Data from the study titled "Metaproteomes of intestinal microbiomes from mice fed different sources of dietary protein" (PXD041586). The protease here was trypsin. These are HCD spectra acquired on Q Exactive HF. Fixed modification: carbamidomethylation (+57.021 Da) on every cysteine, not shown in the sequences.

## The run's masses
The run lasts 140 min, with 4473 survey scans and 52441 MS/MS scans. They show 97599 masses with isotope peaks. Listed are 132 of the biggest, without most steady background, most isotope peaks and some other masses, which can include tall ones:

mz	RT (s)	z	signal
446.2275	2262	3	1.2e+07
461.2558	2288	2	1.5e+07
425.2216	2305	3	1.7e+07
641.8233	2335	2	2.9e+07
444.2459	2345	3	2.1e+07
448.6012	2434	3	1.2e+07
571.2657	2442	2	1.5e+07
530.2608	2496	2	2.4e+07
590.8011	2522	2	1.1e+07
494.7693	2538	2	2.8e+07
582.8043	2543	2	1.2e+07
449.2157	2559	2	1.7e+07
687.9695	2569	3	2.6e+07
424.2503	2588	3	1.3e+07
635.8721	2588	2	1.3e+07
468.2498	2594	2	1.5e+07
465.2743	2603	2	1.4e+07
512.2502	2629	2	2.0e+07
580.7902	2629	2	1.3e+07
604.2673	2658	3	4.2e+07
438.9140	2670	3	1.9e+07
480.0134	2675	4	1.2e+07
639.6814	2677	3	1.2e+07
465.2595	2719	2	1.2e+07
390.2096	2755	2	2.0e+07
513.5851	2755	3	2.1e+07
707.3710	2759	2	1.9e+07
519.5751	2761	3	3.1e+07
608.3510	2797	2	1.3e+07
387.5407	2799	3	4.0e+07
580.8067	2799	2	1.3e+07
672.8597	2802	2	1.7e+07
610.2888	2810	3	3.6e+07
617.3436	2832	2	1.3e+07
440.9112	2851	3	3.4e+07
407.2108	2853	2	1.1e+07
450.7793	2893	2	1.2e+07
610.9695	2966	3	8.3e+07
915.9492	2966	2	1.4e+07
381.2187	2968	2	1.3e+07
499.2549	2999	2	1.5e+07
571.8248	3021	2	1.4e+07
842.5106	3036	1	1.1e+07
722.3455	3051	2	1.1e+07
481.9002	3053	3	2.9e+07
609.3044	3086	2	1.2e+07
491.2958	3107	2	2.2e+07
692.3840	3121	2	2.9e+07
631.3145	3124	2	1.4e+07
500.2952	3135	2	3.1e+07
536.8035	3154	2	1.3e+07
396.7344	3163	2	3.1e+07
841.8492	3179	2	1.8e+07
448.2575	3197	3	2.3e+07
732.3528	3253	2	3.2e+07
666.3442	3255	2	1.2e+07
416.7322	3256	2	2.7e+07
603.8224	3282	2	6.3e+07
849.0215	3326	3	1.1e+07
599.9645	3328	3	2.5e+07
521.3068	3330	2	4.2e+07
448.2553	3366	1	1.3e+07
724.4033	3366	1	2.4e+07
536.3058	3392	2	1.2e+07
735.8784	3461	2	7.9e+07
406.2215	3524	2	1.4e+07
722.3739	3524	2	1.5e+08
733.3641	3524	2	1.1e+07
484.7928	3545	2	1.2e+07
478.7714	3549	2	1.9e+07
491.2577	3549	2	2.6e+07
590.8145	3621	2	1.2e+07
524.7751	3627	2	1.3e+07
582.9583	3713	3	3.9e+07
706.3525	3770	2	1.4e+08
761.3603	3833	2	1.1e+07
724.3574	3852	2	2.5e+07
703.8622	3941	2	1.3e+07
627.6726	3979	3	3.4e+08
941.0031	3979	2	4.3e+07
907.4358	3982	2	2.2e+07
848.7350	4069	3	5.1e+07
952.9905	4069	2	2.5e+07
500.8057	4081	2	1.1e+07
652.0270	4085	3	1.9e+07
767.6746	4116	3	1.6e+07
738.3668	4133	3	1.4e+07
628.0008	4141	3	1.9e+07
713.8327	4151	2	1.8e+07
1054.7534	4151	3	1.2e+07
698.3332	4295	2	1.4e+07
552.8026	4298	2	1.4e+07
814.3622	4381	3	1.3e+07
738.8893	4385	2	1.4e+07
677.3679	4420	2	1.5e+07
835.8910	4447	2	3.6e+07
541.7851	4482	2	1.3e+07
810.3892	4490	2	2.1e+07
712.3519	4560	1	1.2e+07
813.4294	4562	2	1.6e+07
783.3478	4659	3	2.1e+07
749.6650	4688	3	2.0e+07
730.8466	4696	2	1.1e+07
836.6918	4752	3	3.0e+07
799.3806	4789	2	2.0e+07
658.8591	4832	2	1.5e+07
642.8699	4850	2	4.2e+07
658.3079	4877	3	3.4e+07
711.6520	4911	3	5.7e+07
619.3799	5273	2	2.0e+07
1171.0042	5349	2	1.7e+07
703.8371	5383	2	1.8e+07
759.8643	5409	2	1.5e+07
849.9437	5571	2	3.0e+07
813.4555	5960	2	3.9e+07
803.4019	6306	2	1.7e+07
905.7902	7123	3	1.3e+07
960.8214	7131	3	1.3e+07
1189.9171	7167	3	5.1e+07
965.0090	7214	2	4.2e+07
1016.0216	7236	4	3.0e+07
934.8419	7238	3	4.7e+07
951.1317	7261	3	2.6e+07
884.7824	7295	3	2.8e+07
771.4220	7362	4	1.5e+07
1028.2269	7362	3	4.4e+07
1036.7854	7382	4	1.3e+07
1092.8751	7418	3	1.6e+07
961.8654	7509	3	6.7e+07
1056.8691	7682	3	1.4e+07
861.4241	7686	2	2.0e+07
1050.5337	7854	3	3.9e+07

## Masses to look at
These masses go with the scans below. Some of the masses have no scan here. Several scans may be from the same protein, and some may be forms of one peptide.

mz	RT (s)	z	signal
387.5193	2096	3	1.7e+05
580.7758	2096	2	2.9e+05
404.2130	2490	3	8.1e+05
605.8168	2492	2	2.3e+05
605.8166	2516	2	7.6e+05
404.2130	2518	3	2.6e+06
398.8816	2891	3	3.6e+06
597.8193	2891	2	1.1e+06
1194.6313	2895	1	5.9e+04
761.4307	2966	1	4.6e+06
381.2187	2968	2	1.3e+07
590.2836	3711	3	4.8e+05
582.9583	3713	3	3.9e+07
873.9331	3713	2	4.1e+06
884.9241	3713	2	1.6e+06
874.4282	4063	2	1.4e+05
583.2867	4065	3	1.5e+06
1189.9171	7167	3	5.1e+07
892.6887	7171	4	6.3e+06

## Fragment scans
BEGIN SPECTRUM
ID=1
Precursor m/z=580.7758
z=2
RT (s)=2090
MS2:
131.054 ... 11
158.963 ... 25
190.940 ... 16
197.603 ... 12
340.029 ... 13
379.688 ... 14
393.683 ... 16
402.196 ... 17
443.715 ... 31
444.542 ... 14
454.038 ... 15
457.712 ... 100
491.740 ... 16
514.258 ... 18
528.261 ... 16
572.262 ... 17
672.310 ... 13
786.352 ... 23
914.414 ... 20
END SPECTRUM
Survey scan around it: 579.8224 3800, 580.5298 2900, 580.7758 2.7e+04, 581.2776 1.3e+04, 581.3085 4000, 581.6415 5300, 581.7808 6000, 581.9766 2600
Possible sequences:
  RFSHSGNQLD - very high
Marked peaks:
457.712  b8++
786.352  b7
914.414  b8
514.258  b9++
572.262  prec-NH3++
393.683  b7++
528.261  b4
672.310  b6

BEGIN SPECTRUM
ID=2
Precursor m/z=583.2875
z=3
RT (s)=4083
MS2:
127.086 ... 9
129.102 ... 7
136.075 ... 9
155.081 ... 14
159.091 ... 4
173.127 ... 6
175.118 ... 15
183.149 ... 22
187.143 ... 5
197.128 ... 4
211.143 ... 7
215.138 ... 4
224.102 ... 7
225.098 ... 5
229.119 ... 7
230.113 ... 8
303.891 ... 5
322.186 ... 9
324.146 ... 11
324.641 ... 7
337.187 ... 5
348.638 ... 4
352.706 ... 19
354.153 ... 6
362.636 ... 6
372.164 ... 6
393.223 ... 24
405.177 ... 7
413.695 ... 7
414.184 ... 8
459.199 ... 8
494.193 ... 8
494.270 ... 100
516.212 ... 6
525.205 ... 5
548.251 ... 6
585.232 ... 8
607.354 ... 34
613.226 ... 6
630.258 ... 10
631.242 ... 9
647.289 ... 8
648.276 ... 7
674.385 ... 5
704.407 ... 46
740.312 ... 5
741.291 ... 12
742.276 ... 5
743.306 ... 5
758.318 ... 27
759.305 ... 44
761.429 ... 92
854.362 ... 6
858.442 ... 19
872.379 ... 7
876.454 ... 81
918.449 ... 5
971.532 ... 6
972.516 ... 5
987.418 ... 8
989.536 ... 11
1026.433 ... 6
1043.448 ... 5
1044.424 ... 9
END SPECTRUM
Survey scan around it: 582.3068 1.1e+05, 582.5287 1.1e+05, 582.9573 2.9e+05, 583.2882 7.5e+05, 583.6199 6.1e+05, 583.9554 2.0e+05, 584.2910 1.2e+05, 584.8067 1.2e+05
Possible sequences:
  FSHSGN[+0.9840]QLDGPITAFR - moderate
  FSHSGNQ[+0.9840]LDGPITAFR - very low
  FSHSGNQLDGPITAFR selected as M+1 - very low
Marked peaks for the first candidate:
494.270  y4
761.429  y7
876.454  y8
704.407  y6
759.305  b7
607.354  y5
393.223  y3
183.149  int PI-CO
858.442  y8-H2O
352.706  y6++
175.118  y1
155.081  int GP
741.291  b7-H2O
989.536  y9
127.086  int GP-CO
631.242  b6
1044.424  b10
322.186  y2
987.418  b9
459.199  b4
229.119  int LD
211.143  int PI
872.379  b8
372.164  b3
516.212  b5
354.153  b3-H2O
971.532  y9-H2O
1026.433  b10-H2O
972.516  y9-NH3
225.098  int SH
742.276  b7-NH3
187.143  int IT-CO
197.128  int IT-H2O
215.138  int IT

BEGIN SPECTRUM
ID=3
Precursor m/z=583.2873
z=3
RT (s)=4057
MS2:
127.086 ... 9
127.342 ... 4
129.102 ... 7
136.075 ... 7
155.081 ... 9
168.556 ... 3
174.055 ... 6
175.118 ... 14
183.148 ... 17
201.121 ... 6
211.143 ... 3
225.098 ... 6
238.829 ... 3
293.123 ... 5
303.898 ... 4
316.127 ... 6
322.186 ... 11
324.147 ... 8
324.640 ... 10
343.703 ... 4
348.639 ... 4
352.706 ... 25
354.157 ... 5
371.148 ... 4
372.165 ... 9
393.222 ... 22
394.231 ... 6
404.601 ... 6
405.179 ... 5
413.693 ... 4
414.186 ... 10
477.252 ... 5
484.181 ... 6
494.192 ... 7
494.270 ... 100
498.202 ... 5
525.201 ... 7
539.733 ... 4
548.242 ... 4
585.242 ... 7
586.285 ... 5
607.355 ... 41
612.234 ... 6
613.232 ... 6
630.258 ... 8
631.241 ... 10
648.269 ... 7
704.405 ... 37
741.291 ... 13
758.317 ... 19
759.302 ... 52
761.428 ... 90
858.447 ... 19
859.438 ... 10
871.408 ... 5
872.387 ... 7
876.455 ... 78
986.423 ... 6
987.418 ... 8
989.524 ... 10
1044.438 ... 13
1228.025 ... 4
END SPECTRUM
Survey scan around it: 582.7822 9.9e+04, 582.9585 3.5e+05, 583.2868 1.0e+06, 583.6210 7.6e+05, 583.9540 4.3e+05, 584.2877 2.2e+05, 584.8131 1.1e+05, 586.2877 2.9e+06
Possible sequences:
  FSHSGN[+0.9840]QLDGPITAFR - high
  FSHSGNQ[+0.9840]LDGPITAFR - very low
Marked peaks for the first candidate:
494.270  y4
761.428  y7
876.455  y8
759.302  b7
607.355  y5
704.405  y6
352.706  y6++
393.222  y3
858.447  y8-H2O
183.148  int PI-CO
175.118  y1
741.291  b7-H2O
1044.438  b10
322.186  y2
631.241  b6
859.438  y8-NH3
155.081  int GP
127.086  int GP-CO
372.165  b3
987.418  b9
872.387  b8
613.232  b6-H2O
316.127  b6++
225.098  int SH
354.157  b3-H2O
498.202  b5-H2O
371.148  b7-H2O++
343.703  y6-H2O++
211.143  int PI

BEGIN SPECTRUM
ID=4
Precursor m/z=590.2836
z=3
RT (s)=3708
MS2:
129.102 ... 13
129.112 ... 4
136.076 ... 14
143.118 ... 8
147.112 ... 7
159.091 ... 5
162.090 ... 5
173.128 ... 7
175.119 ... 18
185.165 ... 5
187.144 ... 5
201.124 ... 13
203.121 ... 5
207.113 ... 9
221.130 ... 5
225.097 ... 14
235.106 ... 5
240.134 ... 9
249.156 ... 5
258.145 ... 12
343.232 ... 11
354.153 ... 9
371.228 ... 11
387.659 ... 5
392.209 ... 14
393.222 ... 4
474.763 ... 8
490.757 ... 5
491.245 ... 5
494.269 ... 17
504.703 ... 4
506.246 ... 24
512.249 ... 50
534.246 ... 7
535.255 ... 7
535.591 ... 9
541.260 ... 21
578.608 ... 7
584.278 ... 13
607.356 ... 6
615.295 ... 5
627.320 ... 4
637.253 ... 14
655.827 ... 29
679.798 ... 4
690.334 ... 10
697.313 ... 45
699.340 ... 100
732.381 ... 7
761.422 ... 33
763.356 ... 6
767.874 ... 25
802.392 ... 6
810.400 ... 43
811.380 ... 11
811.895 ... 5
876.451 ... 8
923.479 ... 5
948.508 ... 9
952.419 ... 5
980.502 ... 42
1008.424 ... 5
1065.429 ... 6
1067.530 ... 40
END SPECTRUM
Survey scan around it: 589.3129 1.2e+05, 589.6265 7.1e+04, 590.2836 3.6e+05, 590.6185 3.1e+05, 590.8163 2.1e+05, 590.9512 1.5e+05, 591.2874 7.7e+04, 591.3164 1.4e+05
Relative to scan 3, this peptide measures about 20.99 Da heavier. Recurring here: that scan's y1, y3, y4, y5 and y7. Shifted by that mass: that scan's b9 to 1008.424, b10 to 1065.429.
Possible sequences:
  FSHSGNQLDGPITAFR + a sodium ion in place of a proton (+21.982 Da) (site open) - high
Marked peaks:
699.340  y13++
512.249  y14+++
761.422  y7
655.827  y12++
767.874  y14++
541.260  y15+++
175.119  y1
494.269  y4
584.278  prec-H2O+++
811.380  y15++
690.334  y13-H2O++
207.113  a2
354.153  b3-H2O
802.392  y15-H2O++
1065.429  b10
607.356  y5
235.106  b2
1008.424  b9
679.798  b13-H2O++
627.320  y11++
504.703  b9++
393.222  y3
129.112  R immonium

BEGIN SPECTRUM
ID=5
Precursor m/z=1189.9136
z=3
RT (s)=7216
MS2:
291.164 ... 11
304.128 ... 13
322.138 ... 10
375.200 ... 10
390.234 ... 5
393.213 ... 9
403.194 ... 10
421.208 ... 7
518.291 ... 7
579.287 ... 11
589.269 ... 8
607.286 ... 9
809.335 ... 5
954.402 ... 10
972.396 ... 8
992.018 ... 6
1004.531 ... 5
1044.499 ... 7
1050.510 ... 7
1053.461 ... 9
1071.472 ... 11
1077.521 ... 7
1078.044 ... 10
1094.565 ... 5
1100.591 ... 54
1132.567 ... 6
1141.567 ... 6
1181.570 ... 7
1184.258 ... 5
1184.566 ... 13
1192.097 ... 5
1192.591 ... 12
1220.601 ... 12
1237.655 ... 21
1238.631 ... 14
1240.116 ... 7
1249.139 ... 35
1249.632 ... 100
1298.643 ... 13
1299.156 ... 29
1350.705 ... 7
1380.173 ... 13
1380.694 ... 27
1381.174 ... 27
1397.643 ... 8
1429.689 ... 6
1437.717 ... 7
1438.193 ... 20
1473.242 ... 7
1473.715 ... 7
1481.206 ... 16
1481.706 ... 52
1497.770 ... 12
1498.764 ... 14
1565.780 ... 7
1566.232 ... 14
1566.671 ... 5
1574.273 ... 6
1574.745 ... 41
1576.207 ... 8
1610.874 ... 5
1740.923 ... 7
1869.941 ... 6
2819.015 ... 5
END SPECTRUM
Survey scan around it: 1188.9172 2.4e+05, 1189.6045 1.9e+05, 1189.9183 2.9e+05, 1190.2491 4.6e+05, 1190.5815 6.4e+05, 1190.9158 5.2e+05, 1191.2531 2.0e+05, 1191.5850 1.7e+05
Possible sequences:
  YGTVWSDYVGGTQGDLEEIFLHPGESVIQVSGK - very high
Marked peaks:
1249.632  y24++ isotope
1100.591  y11
1481.706  y28++ isotope
1249.139  y24++
1237.655  y12
1481.206  y28++
1498.764  y14 isotope
304.128  b3-H2O
1380.173  y26++
1298.643  y25++
1220.601  y23++
1497.770  y14
1192.591  y22++ isotope
579.287  a5
291.164  y3
1071.472  b9
954.402  b8-H2O
403.194  b4-H2O
322.138  b3
607.286  b5
1053.461  b9-H2O
393.213  a4
972.396  b8
589.269  b5-H2O
1565.780  y29-NH3++
1437.717  y27++
421.208  b4
518.291  y5
1350.705  y13
1240.116  y24-H2O++
1574.273  y29++
1141.567  y21++
1132.567  y21-H2O++
1184.258  prec-NH3+++
809.335  b7
1610.874  y15
1192.097  y22++
390.234  y4

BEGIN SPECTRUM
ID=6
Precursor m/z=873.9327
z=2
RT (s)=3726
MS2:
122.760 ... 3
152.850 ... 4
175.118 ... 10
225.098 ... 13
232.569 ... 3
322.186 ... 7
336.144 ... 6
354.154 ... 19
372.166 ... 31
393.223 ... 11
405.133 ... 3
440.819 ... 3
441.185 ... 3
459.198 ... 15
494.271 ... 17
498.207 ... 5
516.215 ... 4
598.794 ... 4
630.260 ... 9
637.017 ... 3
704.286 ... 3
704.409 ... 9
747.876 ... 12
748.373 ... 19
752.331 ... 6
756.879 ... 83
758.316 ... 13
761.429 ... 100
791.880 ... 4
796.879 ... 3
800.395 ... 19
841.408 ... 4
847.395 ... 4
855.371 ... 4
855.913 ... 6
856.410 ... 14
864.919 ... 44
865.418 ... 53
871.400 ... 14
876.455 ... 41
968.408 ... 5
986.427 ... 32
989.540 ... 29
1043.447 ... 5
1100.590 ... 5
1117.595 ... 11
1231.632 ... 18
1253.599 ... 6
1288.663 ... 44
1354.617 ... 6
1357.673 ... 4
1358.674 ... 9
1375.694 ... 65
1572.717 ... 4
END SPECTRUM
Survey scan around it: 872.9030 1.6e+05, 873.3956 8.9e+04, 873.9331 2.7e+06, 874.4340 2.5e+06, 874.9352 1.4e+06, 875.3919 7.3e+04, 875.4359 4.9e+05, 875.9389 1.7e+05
Against scan 3, the neutral mass is about 0.99 Da lighter. Recurring here: that scan's b3, y1, y2, y3, y4, y6, y7 and y8. Shifted by that mass: scan 3's b6 to 630.260, b7 to 758.316, b8 to 871.400, b9 to 986.427, b10 to 1043.447.
Possible sequences:
  FSHSGNQLDGPITAFR - very high
Marked peaks:
761.429  y7
756.879  y14++
1375.694  y13
865.418  prec-NH3++
864.919  prec-H2O++
1288.663  y12
876.455  y8
986.427  b9
372.166  b3
989.540  y9
354.154  b3-H2O
800.395  y15++
748.373  y14-NH3++
1231.632  y11
494.271  y4
459.198  b4
871.400  b8
758.316  b7
225.098  int SH
747.876  y14-H2O++
1117.595  y10
393.223  y3
175.118  y1
1358.674  y13-NH3
704.409  y6
630.260  b6
322.186  y2
1253.599  b12
1043.447  b10
498.207  b5-H2O
968.408  b9-H2O
516.215  b5
791.880  y15-NH3++
1357.673  y13-H2O
441.185  b4-H2O

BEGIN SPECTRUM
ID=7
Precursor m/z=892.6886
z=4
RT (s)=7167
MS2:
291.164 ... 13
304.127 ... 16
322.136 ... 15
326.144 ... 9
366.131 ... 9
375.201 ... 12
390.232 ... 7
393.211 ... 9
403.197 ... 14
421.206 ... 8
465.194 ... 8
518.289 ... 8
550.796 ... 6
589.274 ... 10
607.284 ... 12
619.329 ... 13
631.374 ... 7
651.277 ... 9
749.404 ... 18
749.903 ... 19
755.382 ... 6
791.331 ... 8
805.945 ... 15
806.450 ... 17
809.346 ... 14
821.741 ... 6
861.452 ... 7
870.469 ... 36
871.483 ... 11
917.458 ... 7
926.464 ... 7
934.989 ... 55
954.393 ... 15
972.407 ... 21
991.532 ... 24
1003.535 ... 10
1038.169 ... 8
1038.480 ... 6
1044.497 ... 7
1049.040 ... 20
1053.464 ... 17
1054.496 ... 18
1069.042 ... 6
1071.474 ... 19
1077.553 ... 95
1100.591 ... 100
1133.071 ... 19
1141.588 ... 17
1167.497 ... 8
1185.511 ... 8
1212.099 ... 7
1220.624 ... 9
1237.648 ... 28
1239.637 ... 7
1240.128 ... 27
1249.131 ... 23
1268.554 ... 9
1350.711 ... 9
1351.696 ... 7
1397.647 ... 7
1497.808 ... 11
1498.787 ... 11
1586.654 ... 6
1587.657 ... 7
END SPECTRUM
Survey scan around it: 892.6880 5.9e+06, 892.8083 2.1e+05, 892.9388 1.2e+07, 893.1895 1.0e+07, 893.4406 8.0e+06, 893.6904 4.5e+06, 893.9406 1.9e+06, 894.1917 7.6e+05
The same neutral mass as scan 5, in a different charge state. Recurring here: scan 5's y3, y4, y5, y11, y12, y21++, y23++ and y24++.
Possible sequences:
  YGTVWSDYVGGTQGDLEEIFLHPGESVIQVSGK - very high
Marked peaks:
1100.591  y11
1077.553  y20++
934.989  y17++
870.469  y16++
1237.648  y12
1240.128  y24-H2O++
991.532  y18++
1249.131  y24++
972.407  b8
1049.040  y19++
749.903  y14++ isotope
1071.474  b9
1133.071  y21-NH3++
749.404  y14++
1141.588  y21++
1053.464  b9-H2O
806.450  y15++ isotope
304.127  b3-H2O
954.393  b8-H2O
322.136  b3
805.945  y15++
403.197  b4-H2O
809.346  b7
619.329  y12++
291.164  y3
607.284  b5
1497.808  y14
1003.535  y10
589.274  b5-H2O
1220.624  y23++
393.211  a4
366.131  int SDY
1268.554  b12-H2O
421.206  b4
1185.511  b11
1167.497  b11-H2O
518.289  y5
465.194  int SDYV
791.331  b7-H2O
861.452  y16-H2O++
390.232  y4
1212.099  y23-NH3++
1587.657  b15 isotope
926.464  y17-NH3++
631.374  y6
550.796  y11++
1586.654  b15
1069.042  y20-NH3++

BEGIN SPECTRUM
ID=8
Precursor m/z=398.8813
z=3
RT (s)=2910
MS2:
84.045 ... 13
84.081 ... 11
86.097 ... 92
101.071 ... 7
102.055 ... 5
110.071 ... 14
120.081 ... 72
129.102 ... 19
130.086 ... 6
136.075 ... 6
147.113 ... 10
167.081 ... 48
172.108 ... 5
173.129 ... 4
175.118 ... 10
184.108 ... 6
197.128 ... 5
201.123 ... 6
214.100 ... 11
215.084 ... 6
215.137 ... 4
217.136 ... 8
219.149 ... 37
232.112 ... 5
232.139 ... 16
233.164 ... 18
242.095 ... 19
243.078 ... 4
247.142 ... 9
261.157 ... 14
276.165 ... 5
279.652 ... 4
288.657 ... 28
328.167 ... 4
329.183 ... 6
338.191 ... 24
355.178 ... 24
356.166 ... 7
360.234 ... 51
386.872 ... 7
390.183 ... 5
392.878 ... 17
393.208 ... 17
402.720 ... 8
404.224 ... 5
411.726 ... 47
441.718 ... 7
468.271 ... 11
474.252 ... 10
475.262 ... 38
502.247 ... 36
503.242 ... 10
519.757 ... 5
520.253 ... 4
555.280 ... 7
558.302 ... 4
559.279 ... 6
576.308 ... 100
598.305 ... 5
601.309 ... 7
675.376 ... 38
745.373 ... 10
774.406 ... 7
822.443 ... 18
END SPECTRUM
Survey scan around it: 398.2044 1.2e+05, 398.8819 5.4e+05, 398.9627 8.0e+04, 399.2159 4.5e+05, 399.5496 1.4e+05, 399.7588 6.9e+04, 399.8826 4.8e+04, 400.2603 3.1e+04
Possible sequences:
  QMIFVTDKGR - very high
Marked peaks:
576.308  y5
86.097  L/I immonium
120.081  F immonium
360.234  y3
411.726  y7++
675.376  y6
475.262  y4
219.149  int FV-CO
502.247  b4-H2O
288.657  y5++
355.178  b3-H2O
338.191  y6++
242.095  b2-H2O
233.164  int IF-CO
822.443  y7
393.208  prec-NH3+++
392.878  prec-H2O+++
232.139  y2
261.157  int IF
84.045  Q-NH3 immonium
84.081  K-NH3 immonium
468.271  y8++
175.118  y1
247.142  int FV
402.720  y7-H2O++
101.071  a1
601.309  b5-H2O
356.166  b3-NH3
329.183  y6-H2O++
559.279  y5-NH3
201.123  int VT
232.112  a2
172.108  y3-NH3++
558.302  y5-H2O
279.652  y5-H2O++
243.078  b2-NH3
520.253  b4
173.129  int VT-CO

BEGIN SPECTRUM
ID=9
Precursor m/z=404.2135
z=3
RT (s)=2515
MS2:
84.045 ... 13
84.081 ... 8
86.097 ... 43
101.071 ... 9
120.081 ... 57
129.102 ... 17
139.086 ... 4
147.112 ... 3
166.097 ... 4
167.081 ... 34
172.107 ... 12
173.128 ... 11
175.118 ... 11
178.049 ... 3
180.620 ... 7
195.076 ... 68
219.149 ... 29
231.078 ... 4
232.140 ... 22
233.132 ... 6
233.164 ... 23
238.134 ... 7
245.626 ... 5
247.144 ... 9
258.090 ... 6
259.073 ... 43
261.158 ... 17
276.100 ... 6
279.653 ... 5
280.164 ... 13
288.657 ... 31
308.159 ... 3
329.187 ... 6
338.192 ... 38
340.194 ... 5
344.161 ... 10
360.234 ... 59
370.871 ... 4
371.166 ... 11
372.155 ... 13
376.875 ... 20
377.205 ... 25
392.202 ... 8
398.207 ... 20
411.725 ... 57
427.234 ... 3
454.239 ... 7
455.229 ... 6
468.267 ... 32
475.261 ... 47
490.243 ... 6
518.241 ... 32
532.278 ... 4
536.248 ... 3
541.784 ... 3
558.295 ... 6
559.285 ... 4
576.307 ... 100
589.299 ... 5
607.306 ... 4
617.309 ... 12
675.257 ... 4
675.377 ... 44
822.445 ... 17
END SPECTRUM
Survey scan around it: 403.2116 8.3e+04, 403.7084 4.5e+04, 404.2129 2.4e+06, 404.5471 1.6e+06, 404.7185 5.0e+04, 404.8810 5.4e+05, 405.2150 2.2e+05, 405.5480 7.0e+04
Relative to scan 8, this peptide measures about 16.00 Da heavier. Shared peaks include that scan's y4, y5, y5++, y6, y6++, y7, y7++ and y8++. Moved by the same mass: scan 8's b4 to 536.248.
Possible sequences:
  QM[+15.9949]IFVTDKGR - very high
Marked peaks:
576.307  y5
360.234  y3
411.725  y7++
120.081  F immonium
475.261  y4
675.377  y6
86.097  L/I immonium
259.073  b2-NH3
338.192  y6++
518.241  b4-H2O
468.267  y8++
288.657  y5++
219.149  int FV-CO
233.164  int IF-CO
232.140  y2
398.207  prec-H2O+++
261.158  int IF
822.445  y7
84.045  Q-NH3 immonium
372.155  b3-NH3
617.309  b5-H2O
172.107  y3-NH3++
175.118  y1
247.144  int FV
101.071  a1
84.081  K-NH3 immonium
238.134  y4++
180.620  y3++
258.090  b2-H2O
276.100  b2
490.243  b8++
329.187  y6-H2O++
558.295  y5-H2O
279.653  y5-H2O++
559.285  y5-NH3
541.784  y9++
536.248  b4

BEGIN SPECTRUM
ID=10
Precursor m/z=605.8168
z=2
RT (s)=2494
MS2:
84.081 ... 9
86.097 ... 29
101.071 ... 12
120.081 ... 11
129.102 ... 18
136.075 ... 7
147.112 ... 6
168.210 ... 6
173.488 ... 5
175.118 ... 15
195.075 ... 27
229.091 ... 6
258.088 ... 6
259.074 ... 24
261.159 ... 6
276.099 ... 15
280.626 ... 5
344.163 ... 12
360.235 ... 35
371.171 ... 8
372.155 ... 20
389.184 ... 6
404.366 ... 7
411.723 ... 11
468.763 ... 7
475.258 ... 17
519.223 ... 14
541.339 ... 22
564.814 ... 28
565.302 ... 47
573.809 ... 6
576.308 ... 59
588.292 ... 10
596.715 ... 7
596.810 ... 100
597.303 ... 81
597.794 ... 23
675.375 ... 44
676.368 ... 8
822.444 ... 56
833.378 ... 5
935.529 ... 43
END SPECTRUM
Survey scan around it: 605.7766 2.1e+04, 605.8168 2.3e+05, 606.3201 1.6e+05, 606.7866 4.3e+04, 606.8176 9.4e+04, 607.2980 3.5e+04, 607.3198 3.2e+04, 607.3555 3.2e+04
Same neutral mass as scan 9, in a different charge state and at about the same time. The peaks in common include scan 9's b2, y1, y3, y4, y5, y6, y7 and y7++.
Possible sequences:
  QM[+15.9949]IFVTDKGR - very high
Marked peaks:
596.810  prec-H2O++
597.303  prec-NH3++
576.308  y5
822.444  y7
675.375  y6
935.529  y8
360.235  y3
86.097  L/I immonium
259.074  b2-NH3
372.155  b3-NH3
475.258  y4
276.099  b2
175.118  y1
519.223  b4-NH3
101.071  a1
120.081  F immonium
411.723  y7++
84.081  K-NH3 immonium
371.171  b3-H2O
258.088  b2-H2O
389.184  b3
261.159  int IF
833.378  b7-H2O

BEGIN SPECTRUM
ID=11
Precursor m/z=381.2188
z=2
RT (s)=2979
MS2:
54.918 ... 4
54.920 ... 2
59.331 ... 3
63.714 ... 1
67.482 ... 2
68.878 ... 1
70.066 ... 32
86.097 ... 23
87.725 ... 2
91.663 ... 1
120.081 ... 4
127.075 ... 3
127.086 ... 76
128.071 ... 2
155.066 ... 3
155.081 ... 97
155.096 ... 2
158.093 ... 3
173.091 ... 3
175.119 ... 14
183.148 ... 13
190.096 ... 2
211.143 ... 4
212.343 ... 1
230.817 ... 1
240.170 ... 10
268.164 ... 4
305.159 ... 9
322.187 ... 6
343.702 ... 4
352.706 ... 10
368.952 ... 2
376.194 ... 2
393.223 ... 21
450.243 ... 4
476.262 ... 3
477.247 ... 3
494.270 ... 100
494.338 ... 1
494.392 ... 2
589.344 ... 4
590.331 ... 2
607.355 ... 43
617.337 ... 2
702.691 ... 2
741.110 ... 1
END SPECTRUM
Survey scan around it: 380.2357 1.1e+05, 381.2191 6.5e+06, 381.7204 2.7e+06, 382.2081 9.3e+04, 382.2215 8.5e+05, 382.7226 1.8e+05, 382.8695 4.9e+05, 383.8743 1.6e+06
Against scan 6, the neutral mass is about 985.43 Da lighter. Shared peaks include that scan's y1, y2, y3 and y4. Shifted by that mass: scan 6's b12 to 268.164 (b3 here).
Possible sequences:
  GPITAFR - very high
Marked peaks:
494.270  y4
155.081  b2
127.086  a2
607.355  y5
70.066  P immonium
86.097  L/I immonium
393.223  y3
175.119  y1
183.148  int PI-CO
240.170  a3
352.706  y6++
305.159  y2-NH3
322.187  y2
268.164  b3
120.081  F immonium
343.702  y6-H2O++
211.143  int PI
589.344  y5-H2O
477.247  y4-NH3
158.093  y1-NH3
476.262  y4-H2O
173.091  int TA
376.194  y3-NH3
590.331  y5-NH3

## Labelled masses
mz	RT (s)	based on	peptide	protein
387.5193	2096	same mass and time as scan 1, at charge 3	RFSHSGNQLD	Zg16
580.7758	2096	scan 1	RFSHSGNQLD	Zg16
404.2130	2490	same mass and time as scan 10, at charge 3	QM[+15.9949]IFVTDKGR	Zg16
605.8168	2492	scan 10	QM[+15.9949]IFVTDKGR	Zg16
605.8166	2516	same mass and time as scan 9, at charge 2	QM[+15.9949]IFVTDKGR	Zg16
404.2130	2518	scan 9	QM[+15.9949]IFVTDKGR	Zg16
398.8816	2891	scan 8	QMIFVTDKGR	Zg16
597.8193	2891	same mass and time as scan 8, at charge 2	QMIFVTDKGR	Zg16
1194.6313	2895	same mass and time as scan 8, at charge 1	QMIFVTDKGR	Zg16
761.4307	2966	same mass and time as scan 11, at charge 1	GPITAFR	Zg16
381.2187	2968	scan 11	GPITAFR	Zg16
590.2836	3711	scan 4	FSHSGNQLDGPITAFR with a sodium ion in place of a proton (+21.982 Da); the site is not settled	Zg16
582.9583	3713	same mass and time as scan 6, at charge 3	FSHSGNQLDGPITAFR	Zg16
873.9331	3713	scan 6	FSHSGNQLDGPITAFR	Zg16
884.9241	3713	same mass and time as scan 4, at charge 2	FSHSGNQLDGPITAFR + a sodium ion in place of a proton (+21.982 Da) (site open)	Zg16
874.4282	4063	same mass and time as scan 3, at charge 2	FSHSGN[+0.9840]QLDGPITAFR (site uncertain)	Zg16
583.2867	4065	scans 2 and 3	FSHSGN[+0.9840]QLDGPITAFR (site uncertain)	Zg16
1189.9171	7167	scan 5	YGTVWSDYVGGTQGDLEEIFLHPGESVIQVSGK	Zg16
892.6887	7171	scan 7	YGTVWSDYVGGTQGDLEEIFLHPGESVIQVSGK	Zg16

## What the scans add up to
- Scans 1, 2, 3, 4, 5, 6, 7, 8, 9, 10 and 11: 5 peptides of Zymogen granule membrane protein 16 (Zg16, Q8K0C5, Mus musculus). These scans cover residues 37-53, 68-100 and 107-116 of its 167 residues.